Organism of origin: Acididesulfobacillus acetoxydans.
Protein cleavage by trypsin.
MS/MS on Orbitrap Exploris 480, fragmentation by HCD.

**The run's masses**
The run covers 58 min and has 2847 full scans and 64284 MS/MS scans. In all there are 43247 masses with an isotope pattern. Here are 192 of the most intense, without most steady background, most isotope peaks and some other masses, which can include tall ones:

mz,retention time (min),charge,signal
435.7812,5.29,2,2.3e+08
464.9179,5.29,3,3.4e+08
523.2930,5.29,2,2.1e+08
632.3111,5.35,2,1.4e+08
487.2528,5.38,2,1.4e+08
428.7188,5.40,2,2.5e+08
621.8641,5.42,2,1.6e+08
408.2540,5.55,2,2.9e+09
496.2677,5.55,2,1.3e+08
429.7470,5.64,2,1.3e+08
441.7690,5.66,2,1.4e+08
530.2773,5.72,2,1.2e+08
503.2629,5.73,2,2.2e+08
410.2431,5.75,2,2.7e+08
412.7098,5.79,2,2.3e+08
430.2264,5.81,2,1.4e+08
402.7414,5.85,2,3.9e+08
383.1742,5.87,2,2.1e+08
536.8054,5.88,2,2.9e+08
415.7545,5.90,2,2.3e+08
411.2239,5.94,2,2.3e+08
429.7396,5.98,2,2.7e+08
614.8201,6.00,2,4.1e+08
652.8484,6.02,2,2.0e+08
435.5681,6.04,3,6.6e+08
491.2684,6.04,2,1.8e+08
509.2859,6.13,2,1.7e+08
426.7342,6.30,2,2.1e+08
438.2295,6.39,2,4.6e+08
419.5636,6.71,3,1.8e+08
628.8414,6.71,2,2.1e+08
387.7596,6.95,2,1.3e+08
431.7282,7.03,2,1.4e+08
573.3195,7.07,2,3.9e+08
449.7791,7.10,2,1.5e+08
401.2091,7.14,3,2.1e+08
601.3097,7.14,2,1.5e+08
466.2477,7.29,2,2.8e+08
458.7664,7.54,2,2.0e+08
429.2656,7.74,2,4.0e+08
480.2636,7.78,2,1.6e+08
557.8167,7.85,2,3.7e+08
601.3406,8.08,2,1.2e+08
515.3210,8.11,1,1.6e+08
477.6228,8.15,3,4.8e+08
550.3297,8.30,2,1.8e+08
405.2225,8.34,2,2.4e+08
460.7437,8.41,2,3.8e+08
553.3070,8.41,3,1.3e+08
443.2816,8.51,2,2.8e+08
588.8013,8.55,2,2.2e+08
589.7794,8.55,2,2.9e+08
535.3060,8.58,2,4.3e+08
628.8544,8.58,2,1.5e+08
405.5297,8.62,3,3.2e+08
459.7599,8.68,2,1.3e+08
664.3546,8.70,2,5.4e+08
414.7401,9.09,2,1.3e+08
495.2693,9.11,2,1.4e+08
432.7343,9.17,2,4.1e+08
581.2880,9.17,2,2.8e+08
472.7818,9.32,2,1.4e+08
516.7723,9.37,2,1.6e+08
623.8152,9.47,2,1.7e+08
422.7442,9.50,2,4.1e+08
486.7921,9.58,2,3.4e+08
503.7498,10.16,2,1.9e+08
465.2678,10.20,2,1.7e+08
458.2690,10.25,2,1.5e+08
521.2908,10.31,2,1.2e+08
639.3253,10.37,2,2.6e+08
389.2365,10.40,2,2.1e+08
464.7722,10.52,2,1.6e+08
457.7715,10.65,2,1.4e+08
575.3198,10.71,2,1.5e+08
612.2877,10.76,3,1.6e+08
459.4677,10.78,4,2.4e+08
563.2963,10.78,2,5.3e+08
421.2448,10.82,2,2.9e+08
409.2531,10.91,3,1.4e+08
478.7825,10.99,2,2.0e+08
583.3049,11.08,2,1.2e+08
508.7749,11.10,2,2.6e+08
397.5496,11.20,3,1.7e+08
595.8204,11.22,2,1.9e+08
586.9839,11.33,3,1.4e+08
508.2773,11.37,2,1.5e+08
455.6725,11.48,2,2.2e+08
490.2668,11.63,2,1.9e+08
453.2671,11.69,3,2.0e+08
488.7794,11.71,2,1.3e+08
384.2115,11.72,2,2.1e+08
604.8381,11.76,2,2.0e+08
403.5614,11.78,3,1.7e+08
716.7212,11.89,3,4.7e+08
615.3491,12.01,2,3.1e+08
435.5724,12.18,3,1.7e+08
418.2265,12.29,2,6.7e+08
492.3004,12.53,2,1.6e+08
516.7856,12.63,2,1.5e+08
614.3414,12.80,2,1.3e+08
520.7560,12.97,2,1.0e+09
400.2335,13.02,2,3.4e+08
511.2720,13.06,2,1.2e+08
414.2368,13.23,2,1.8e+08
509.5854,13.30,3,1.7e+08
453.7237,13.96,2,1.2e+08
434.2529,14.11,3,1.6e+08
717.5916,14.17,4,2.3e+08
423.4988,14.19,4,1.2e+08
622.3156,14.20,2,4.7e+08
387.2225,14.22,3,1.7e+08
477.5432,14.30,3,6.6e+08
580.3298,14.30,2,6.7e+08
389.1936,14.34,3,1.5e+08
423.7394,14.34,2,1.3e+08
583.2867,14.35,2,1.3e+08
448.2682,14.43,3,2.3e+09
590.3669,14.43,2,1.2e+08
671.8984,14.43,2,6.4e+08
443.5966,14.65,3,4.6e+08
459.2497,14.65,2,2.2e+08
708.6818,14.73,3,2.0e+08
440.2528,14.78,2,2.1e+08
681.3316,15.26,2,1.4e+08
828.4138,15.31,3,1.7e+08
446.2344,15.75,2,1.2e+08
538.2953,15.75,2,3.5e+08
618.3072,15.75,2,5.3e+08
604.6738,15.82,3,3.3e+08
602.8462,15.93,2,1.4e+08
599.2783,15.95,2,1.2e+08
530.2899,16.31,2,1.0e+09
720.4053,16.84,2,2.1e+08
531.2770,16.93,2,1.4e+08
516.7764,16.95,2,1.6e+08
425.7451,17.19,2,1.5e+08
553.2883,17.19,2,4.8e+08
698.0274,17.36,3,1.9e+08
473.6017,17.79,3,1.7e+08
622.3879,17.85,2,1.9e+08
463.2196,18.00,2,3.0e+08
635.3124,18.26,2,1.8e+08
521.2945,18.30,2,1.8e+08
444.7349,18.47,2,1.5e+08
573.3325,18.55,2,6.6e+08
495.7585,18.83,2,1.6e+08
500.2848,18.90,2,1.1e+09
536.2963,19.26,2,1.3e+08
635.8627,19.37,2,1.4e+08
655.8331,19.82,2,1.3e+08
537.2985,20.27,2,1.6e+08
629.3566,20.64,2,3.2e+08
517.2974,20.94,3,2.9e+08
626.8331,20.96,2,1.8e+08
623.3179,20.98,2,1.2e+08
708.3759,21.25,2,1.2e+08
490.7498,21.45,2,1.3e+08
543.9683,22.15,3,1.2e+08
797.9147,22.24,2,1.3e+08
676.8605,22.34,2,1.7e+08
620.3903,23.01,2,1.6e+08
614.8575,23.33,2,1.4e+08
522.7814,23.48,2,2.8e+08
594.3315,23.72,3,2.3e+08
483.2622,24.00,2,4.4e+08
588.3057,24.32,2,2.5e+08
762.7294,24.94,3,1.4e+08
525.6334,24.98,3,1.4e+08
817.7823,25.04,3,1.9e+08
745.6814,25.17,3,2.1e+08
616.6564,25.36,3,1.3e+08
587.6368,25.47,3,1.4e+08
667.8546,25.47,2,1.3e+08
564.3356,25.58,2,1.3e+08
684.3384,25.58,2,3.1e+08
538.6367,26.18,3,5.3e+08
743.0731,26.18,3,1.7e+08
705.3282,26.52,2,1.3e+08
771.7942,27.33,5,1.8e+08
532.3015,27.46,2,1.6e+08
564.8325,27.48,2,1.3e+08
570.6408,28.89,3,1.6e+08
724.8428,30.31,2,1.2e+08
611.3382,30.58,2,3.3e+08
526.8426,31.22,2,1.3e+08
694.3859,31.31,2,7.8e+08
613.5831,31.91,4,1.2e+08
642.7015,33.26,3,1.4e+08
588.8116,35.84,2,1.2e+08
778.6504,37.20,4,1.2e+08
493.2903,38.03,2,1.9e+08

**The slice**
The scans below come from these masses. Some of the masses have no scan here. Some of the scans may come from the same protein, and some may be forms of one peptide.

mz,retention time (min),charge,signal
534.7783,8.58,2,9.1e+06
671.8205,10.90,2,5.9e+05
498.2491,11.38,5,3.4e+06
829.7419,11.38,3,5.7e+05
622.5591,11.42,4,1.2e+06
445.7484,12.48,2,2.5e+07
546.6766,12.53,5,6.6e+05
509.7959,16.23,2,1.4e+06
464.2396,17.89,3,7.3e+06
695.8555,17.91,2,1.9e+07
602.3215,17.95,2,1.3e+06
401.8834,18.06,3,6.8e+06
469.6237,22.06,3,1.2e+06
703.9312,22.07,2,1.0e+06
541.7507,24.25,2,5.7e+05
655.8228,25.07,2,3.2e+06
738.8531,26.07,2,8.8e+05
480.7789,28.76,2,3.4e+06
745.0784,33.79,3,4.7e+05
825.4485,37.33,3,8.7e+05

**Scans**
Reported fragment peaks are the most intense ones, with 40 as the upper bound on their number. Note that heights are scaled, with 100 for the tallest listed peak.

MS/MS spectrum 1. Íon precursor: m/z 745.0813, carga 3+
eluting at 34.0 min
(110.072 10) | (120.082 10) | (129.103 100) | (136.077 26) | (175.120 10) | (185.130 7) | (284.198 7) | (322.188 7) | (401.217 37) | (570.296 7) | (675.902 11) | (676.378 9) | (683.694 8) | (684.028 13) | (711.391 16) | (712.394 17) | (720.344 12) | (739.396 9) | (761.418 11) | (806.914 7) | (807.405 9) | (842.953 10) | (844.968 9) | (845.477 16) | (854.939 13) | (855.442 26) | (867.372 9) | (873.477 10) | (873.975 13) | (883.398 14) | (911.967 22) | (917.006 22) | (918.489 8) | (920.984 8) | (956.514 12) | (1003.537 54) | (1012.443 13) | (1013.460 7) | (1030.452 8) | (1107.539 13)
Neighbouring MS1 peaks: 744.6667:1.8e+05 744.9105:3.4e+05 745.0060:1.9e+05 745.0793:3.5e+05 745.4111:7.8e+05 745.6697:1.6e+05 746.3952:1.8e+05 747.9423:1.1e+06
Top candidate: VKPVRPVGLFKEYFGDPER
Posterior probability: 0.90
Other possibilities: -
What each peak is: 120.08 [Imm-F], 136.08 [Imm-Y], 175.12 [y1], 401.22 [y3], 720.34 [y6], 883.40 [y7], 917.01 [b16²⁺], 1003.54 [y17²⁺], 1012.44 [y8]

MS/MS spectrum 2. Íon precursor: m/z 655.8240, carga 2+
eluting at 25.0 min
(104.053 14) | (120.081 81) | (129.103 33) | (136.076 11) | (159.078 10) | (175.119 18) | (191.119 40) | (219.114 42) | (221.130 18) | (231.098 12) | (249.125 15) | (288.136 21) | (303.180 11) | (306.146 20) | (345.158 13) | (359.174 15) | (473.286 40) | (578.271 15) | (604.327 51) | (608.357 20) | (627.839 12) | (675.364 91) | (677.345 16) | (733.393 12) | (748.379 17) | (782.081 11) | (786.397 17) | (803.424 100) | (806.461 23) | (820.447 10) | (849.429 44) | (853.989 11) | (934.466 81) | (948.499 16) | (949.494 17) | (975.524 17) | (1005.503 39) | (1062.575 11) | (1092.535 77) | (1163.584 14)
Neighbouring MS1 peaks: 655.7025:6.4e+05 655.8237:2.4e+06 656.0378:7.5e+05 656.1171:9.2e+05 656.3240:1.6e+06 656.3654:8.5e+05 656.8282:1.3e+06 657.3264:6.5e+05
Top candidate: FASAMQAMGIQR
Posterior probability: 0.99
Other possibilities: -
What each peak is: 104.05 [Imm-M], 120.08 [Imm-F], 159.08 [AS internal], 175.12 [y1], 191.12 [a2], 219.11 [b2], 288.14 [b3-H2O], 303.18 [y2], 306.15 [b3], 359.17 [b4-H2O], 473.29 [y4], 604.33 [y5], 675.36 [y6], 786.40 [y7-NH3], 803.42 [y7], 934.47 [y8], 1005.50 [y9], 1092.54 [y10]
Likely interfering peptide: KIFSQELEIAPTPLHNK/3 at m/z 655.70, with 608.36 [y5], 733.39 [b6], 806.46 [y7], 975.52 [b8]

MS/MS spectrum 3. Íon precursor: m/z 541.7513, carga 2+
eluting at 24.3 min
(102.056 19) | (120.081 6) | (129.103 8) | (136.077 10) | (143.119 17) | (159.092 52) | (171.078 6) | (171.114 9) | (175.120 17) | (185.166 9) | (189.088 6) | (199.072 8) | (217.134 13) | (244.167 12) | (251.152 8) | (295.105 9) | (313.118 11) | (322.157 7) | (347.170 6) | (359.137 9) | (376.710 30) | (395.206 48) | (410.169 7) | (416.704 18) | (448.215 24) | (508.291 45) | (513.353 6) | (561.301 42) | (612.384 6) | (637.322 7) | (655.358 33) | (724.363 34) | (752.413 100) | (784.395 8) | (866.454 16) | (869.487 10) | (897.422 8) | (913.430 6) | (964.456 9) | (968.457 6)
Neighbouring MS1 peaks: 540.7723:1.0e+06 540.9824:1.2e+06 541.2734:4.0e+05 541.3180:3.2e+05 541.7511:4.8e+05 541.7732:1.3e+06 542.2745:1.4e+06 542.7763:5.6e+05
Top candidate: GDWYLTGDR
Posterior probability: 0.99
Other possibilities: -
What each peak is: 136.08 [Imm-Y], 159.09 [Imm-W], 175.12 [y1], 347.17 [y3], 359.14 [b3], 448.22 [y4], 561.30 [y5], 724.36 [y6]
Likely interfering peptide: ESNPFLGYR/2 at m/z 541.77, with 395.21 [y3], 508.29 [y4], 655.36 [y5], 752.41 [y6], 866.45 [y7]

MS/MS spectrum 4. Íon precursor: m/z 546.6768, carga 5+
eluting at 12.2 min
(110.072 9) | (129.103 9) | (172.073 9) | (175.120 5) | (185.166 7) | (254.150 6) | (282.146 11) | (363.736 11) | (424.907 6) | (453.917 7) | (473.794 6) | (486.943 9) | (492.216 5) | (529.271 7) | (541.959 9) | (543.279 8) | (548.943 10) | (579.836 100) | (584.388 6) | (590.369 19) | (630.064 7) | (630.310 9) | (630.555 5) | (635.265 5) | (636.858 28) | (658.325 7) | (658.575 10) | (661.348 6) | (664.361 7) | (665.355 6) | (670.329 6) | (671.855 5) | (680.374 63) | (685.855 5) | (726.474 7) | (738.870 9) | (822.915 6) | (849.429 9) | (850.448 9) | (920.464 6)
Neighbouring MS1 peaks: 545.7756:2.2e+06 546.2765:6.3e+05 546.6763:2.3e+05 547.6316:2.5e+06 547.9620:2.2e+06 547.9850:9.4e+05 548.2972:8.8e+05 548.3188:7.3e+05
Top candidate: VLKDHEPEHPAAEEEHEHVVRNK
Posterior probability: 0.60
Other possibilities: -
What each peak is: 110.07 [Imm-H], 129.10 [y1-H2O], 185.17 [a2], 543.28 [b9²⁺], 548.94 [y14³⁺], 630.31 [y10-NH3²⁺], 738.87 [y12²⁺], 822.92 [y14²⁺]

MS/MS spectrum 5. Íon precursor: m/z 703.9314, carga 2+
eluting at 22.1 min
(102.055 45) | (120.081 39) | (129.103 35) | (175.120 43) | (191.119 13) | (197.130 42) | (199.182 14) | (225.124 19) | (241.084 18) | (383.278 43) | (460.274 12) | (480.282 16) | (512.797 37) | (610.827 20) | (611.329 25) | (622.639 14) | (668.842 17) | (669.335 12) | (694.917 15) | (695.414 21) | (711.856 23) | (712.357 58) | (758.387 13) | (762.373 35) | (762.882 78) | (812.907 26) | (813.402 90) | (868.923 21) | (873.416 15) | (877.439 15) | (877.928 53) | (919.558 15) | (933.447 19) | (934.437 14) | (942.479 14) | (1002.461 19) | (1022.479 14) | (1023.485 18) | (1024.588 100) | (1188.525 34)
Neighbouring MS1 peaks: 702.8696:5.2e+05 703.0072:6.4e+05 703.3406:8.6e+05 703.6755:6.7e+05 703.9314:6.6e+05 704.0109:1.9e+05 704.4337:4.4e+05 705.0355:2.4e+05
Top candidate: IIRPPVNEIISR
Posterior probability: 0.90
Other possibilities: -
What each peak is: 102.06 [Imm-E], 175.12 [y1], 199.18 [a2], 383.28 [b3], 460.27 [b8²⁺], 512.80 [y9²⁺], 695.41 [precursor-NH3²⁺], 1024.59 [y9]

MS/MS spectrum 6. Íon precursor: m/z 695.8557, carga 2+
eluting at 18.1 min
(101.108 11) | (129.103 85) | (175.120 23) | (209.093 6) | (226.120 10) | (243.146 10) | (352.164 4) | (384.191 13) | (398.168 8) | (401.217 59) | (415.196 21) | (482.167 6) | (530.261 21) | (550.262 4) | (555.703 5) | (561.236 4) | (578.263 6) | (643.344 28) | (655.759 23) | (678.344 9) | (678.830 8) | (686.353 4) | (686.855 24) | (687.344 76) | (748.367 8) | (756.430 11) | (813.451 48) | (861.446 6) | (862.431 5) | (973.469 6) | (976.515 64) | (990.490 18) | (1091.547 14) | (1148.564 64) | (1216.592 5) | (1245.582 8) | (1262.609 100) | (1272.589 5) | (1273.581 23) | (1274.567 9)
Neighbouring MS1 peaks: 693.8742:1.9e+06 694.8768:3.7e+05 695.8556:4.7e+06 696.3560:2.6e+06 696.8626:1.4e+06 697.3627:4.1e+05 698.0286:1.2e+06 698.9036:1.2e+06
Top candidate: KNGDYGLLEPER
Posterior probability: 0.99
Other possibilities: -
What each peak is: 101.11 [a1], 175.12 [y1], 226.12 [b2-NH3], 243.15 [b2], 384.19 [y3-NH3], 398.17 [b4-NH3], 401.22 [y3], 415.20 [b4], 530.26 [y4], 550.26 [a5], 561.24 [b5-NH3], 578.26 [b5], 643.34 [y5], 686.86 [precursor-H2O²⁺], 687.34 [precursor-NH3²⁺], 748.37 [b7], 756.43 [y6], 813.45 [y7], 861.45 [b8], 973.47 [b9-NH3], 976.52 [y8], 990.49 [b9], 1091.55 [y9], 1148.56 [y10], 1216.59 [b11], 1245.58 [y11-NH3], 1262.61 [y11]

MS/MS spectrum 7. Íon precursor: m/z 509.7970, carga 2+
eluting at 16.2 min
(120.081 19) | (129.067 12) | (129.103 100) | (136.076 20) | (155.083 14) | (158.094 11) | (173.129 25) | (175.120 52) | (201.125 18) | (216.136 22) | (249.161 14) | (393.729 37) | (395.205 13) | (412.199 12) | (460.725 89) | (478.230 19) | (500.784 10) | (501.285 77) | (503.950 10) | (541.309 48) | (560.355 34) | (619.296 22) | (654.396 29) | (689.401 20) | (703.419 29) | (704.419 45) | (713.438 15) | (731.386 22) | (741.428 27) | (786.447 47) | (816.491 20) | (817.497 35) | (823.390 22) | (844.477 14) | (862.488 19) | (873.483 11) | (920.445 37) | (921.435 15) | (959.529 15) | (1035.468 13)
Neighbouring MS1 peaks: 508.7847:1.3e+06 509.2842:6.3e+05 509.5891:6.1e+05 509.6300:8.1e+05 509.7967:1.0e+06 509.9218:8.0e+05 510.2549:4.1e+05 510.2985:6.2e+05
Top candidate: RFEQLGIR
Posterior probability: 0.90
Other possibilities: -
What each peak is: 120.08 [Imm-F], 158.09 [y1-NH3], 175.12 [y1], 500.78 [precursor-H2O²⁺], 501.29 [precursor-NH3²⁺], 731.39 [b6], 844.48 [b7], 862.49 [y7]
Likely interfering peptide: RLAAELSPEGLSKR/3 at m/z 509.63, with 541.31 [b5], 560.36 [y5], 654.40 [b6], 741.43 [b7], 786.45 [y7], 873.48 [y8]

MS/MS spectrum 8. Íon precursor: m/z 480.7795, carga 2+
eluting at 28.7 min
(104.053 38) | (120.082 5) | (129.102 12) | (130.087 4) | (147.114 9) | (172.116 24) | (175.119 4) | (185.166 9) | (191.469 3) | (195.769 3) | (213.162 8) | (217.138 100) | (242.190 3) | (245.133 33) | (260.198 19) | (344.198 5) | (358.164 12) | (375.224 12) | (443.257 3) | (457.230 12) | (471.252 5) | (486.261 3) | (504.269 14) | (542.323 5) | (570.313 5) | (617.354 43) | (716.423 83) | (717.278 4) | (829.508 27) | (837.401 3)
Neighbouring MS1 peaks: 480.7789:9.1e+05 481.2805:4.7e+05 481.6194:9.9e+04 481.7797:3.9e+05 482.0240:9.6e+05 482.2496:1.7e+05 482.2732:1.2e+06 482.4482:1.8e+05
Top candidate: MLVLEDLK
Posterior probability: 0.99
Other possibilities: -
What each peak is: 104.05 [Imm-M], 129.10 [y1-H2O], 130.09 [y1-NH3], 147.11 [y1], 185.17 [LV-CO internal], 213.16 [LV internal], 217.14 [a2], 242.19 [y2-H2O], 245.13 [b2], 260.20 [y2], 344.20 [b3], 358.16 [LED internal], 375.22 [y3], 457.23 [VLED internal], 486.26 [y4-H2O], 504.27 [y4], 617.35 [y5], 716.42 [y6], 829.51 [y7]

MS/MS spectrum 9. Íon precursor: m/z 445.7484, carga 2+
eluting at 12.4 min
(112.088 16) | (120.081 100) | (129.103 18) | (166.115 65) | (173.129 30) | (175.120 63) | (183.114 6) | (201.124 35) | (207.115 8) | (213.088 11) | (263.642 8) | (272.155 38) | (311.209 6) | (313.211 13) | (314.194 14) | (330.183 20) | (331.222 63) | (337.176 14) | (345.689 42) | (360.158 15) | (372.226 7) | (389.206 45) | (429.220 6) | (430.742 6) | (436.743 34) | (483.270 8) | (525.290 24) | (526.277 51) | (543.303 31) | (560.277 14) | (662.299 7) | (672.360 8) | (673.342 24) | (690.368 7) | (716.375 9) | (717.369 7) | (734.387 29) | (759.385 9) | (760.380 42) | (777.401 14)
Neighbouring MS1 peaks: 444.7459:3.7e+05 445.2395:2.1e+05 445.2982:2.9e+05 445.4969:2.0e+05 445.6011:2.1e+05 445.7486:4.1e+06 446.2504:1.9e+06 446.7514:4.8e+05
Top candidate: LSFPDRR
Posterior probability: 0.95
Other possibilities: -
What each peak is: 112.09 [Imm-R-NH3], 120.08 [Imm-F], 173.13 [a2], 175.12 [y1], 183.11 [b2-H2O], 201.12 [b2], 213.09 [PD internal], 263.64 [y4-NH3²⁺], 272.16 [y4²⁺], 313.21 [y2-H2O], 314.19 [y2-NH3], 330.18 [b3-H2O], 331.22 [y2], 337.18 [y5-NH3²⁺], 345.69 [y5²⁺], 360.16 [FPD internal], 389.21 [y6²⁺], 429.22 [y3-NH3], 436.74 [precursor-H2O²⁺], 525.29 [y4-H2O], 526.28 [y4-NH3], 543.30 [y4], 560.28 [b5], 672.36 [y5-H2O], 673.34 [y5-NH3], 690.37 [y5], 716.38 [b6], 760.38 [y6-NH3], 777.40 [y6]

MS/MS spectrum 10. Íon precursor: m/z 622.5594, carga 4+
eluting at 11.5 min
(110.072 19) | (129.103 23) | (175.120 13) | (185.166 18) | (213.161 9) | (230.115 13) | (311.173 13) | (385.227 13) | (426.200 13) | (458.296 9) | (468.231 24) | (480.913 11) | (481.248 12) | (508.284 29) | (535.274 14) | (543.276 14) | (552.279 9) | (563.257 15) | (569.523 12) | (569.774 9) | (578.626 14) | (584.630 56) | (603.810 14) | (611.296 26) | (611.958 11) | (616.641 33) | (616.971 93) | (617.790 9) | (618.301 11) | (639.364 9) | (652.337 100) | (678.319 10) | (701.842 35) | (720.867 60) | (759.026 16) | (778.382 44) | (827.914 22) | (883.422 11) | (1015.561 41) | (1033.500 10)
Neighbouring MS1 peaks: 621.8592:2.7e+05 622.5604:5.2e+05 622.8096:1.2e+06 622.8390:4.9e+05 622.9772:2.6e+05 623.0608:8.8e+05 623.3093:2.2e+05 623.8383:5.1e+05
Top candidate: VLKDHEPEHPAAEEEHEHVVR
Posterior probability: 0.90
Other possibilities: -
What each peak is: 110.07 [Imm-H], 175.12 [y1], 185.17 [a2], 213.16 [b2], 468.23 [y12³⁺], 543.28 [b9²⁺], 569.52 [y19⁴⁺], 569.77 [y19⁴⁺+i], 618.30 [precursor-NH3⁴⁺], 639.36 [y5], 701.84 [y12²⁺], 759.03 [y19³⁺], 883.42 [y15²⁺]

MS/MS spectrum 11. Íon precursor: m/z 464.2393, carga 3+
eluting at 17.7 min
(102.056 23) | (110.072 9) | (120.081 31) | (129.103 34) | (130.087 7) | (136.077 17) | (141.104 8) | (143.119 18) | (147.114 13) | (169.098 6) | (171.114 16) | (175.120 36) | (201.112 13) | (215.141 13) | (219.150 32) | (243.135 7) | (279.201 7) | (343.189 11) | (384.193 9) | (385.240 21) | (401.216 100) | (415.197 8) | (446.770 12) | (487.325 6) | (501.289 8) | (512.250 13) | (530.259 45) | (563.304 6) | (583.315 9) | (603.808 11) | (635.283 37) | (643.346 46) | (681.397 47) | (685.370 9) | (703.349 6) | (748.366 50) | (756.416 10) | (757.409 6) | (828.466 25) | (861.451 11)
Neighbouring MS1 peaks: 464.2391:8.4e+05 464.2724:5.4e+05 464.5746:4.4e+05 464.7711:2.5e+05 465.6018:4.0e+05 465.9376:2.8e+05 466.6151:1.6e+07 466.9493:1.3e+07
Same neutral mass as scan 6, in a different charge state and at about the same time. Recurring here: scan 6's b4, b7, b8, y1, y3, y4 and y5.
Top candidate: KNGDYGLLEPER
Posterior probability: 0.99
Other possibilities: -
What each peak is: 102.06 [Imm-E], 136.08 [Imm-Y], 143.12 [GL-CO internal], 171.11 [GL internal], 175.12 [y1], 201.11 [y3²⁺], 215.14 [LE-CO internal], 243.14 [LE internal], 384.19 [y3-NH3], 401.22 [y3], 415.20 [b4], 512.25 [y4-H2O], 530.26 [y4], 635.28 [b6], 643.35 [y5], 748.37 [b7], 861.45 [b8]

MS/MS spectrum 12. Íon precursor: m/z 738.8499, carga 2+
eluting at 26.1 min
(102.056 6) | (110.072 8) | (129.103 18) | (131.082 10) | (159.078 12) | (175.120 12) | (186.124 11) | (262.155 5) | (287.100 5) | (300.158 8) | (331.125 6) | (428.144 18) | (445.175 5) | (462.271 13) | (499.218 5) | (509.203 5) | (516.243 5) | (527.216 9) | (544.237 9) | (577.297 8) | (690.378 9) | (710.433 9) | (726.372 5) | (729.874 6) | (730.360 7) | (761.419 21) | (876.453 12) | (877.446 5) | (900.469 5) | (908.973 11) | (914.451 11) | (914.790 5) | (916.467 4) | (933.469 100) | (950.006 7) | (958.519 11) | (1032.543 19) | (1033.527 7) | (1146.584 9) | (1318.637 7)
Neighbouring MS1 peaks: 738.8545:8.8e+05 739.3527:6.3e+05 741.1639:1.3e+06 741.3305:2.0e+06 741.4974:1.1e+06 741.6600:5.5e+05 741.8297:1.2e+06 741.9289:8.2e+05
Top candidate: SAGDNVGDALDSLSR
Posterior probability: 0.90
Other possibilities: -
What each peak is: 131.08 [a2], 159.08 [b2], 175.12 [y1], 262.16 [y2], 287.10 [GDN internal], 300.16 [DAL internal], 331.13 [b4], 428.14 [b5-NH3], 445.18 [b5], 462.27 [y4], 516.24 [a6], 527.22 [b6-NH3], 544.24 [b6], 577.30 [y5], 690.38 [y6], 761.42 [y7], 876.45 [y8], 933.47 [y9], 1032.54 [y10], 1146.58 [y11], 1318.64 [y13]

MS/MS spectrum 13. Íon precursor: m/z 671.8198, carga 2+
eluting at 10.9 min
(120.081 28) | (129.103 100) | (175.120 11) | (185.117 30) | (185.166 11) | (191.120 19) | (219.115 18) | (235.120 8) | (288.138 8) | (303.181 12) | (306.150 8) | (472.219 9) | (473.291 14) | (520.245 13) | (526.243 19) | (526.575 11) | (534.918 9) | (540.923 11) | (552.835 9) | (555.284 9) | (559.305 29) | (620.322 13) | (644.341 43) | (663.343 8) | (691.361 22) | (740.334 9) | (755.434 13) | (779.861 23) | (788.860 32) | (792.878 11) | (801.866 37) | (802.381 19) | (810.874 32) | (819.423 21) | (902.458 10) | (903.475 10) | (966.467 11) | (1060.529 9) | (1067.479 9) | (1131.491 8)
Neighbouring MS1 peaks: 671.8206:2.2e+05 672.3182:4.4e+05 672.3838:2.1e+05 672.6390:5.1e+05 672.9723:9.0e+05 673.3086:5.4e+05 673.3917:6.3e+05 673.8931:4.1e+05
Against scan 2, this peptide measures about 31.99 Da heavier. Recurring here: scan 2's b2, b3, y1, y2 and y4. Shifted by that mass: that scan's y8 to 966.47.
Top candidate: FASAM(ox)QAM(ox)GIQR
Posterior probability: 0.99
Other possibilities: -
What each peak is: 120.08 [Imm-F], 175.12 [y1], 191.12 [a2], 219.12 [b2], 288.14 [b3-H2O], 303.18 [y2], 306.15 [b3], 473.29 [y4], 620.32 [y5], 691.36 [y6], 802.38 [y7-NH3], 819.42 [y7], 902.46 [y8-CH4SO], 966.47 [y8], 1060.53 [y10-CH4SO]

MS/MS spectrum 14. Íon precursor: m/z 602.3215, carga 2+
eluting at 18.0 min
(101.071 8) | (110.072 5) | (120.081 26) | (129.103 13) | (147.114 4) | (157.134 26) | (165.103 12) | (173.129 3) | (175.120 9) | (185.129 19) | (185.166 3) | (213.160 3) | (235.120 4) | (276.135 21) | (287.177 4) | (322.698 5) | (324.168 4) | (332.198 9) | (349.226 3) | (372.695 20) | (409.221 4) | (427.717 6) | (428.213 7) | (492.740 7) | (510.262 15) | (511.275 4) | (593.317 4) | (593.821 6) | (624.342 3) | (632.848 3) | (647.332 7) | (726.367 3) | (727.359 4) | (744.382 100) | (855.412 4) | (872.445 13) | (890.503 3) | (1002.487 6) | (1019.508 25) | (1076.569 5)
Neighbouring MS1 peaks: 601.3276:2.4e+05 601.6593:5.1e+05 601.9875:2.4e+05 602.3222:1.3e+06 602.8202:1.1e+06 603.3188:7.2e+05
Top candidate: AIFQPHTFSR
Posterior probability: 0.99
Other possibilities: -
What each peak is: 101.07 [Imm-Q], 110.07 [Imm-H], 120.08 [Imm-F], 157.13 [a2], 175.12 [y1], 185.13 [b2], 235.12 [PH internal], 276.14 [FQ internal], 324.17 [y5²⁺], 332.20 [b3], 372.70 [y6²⁺], 409.22 [y3], 427.72 [y7-H2O²⁺], 428.21 [y7-NH3²⁺], 593.32 [precursor-H2O²⁺], 647.33 [y5], 726.37 [y6-H2O], 727.36 [y6-NH3], 744.38 [y6], 855.41 [y7-NH3], 872.45 [y7], 1002.49 [y8-NH3], 1019.51 [y8]

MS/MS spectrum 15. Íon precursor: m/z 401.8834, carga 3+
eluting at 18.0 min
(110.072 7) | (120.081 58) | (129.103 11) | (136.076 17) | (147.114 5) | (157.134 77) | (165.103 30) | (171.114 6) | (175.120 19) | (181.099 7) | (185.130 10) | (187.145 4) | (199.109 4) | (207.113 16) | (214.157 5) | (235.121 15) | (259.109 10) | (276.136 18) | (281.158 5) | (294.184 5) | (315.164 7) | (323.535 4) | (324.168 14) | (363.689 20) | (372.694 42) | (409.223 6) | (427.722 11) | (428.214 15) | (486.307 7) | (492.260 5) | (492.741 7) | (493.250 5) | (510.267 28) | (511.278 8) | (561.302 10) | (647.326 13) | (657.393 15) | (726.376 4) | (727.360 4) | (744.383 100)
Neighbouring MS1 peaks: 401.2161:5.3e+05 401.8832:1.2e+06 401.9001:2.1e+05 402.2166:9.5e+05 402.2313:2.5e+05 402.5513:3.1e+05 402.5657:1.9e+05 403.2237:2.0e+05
Same neutral mass as scan 14, at another charge and at about the same time. The peaks in common include scan 14's b2, y1, y3, y5, y5²⁺, y6 and y6²⁺.
Top candidate: AIFQPHTFSR
Posterior probability: 0.99
Other possibilities: -
What each peak is: 110.07 [Imm-H], 120.08 [Imm-F], 157.13 [a2], 175.12 [y1], 185.13 [b2], 235.12 [PH internal], 276.14 [FQ internal], 315.16 [y5-H2O²⁺], 324.17 [y5²⁺], 363.69 [y6-H2O²⁺], 372.69 [y6²⁺], 409.22 [y3], 427.72 [y7-H2O²⁺], 428.21 [y7-NH3²⁺], 492.26 [y4-H2O], 510.27 [y4], 647.33 [y5], 726.38 [y6-H2O], 727.36 [y6-NH3], 744.38 [y6]

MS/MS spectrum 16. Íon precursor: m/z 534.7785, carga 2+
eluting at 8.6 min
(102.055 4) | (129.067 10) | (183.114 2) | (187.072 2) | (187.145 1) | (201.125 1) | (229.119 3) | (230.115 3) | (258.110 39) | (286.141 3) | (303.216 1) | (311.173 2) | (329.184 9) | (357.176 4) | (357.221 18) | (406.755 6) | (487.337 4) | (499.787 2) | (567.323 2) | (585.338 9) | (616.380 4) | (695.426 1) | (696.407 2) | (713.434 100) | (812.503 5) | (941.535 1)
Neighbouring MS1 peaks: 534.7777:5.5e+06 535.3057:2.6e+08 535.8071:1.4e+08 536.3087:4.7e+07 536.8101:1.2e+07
Top candidate: TLELHEGNR
Posterior probability: 0.60
Other possibilities: -
What each peak is: 102.06 [Imm-E], 187.15 [a2]
Likely interfering peptide: AGEVPEAIRK/2 at m/z 535.31, with 129.07 [b2], 258.11 [b3], 303.22 [y2], 357.18 [b4], 487.34 [y4], 616.38 [y5], 713.43 [y6], 812.50 [y7]

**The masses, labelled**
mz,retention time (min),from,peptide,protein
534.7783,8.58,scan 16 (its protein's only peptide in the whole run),TLELHEGNR (uncertain),"ErfK/YbiS/YcfS/YnhG protein (A0A8S0WL82), if the peptide is right (rests on one peptide)"
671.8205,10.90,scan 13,FASAM(ox)QAM(ox)GIQR,AMP-dependent synthetase/ligase (A0A8S0WGT2)
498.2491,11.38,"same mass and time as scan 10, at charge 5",VLKDHEPEHPAAEEEHEHVVR,hpf
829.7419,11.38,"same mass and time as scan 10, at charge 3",VLKDHEPEHPAAEEEHEHVVR,hpf
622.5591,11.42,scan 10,VLKDHEPEHPAAEEEHEHVVR,hpf
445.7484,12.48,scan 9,LSFPDRR,murC
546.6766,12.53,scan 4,VLKDHEPEHPAAEEEHEHVVRNK (uncertain),"hpf, if the peptide is right"
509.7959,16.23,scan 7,RFEQLGIR,murC
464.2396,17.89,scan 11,KNGDYGLLEPER,hpf
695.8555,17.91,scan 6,KNGDYGLLEPER,hpf
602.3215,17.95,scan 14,AIFQPHTFSR,murC
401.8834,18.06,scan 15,AIFQPHTFSR,murC
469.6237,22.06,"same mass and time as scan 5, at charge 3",IIRPPVNEIISR,3D domain-containing protein (A0A8S0WL75)
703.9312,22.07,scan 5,IIRPPVNEIISR,3D domain-containing protein (A0A8S0WL75)
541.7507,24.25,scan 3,GDWYLTGDR,AMP-dependent synthetase/ligase (A0A8S0WGT2)
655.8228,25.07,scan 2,FASAMQAMGIQR,AMP-dependent synthetase/ligase (A0A8S0WGT2)
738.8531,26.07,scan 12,SAGDNVGDALDSLSR,3D domain-containing protein (A0A8S0WL75)
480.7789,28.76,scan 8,MLVLEDLK,AMP-dependent synthetase/ligase (A0A8S0WGT2)
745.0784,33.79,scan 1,VKPVRPVGLFKEYFGDPER,AMP-dependent synthetase/ligase (A0A8S0WGT2)
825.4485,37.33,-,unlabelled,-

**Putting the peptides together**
- Scans 1, 2, 3, 8 and 13: 4 peptides of AMP-dependent synthetase/ligase (DEACI_2845, A0A8S0WGT2). These scans cover residues 69-80, 292-299, 389-407 and 414-422 of its 552 residues.
- Scans 5 and 12: 2 peptides of 3D domain-containing protein (DEACI_0508, A0A8S0WL75). These scans cover residues 113-127 and 277-288 of its 390 residues.
- Scans 6, 10 and 11: 2 peptides of Ribosome hibernation promoting factor (hpf, A0A8S0XUT2). These scans cover residues 100-120 and 163-174 of its 174 residues. Scan 4 may belong here too.
- Scans 7, 9, 14 and 15: 3 peptides of UDP-N-acetylmuramate--L-alanine ligase (murC, A0A8S0W226). These scans cover residues 320-327, 352-358 and 361-370 of its 461 residues.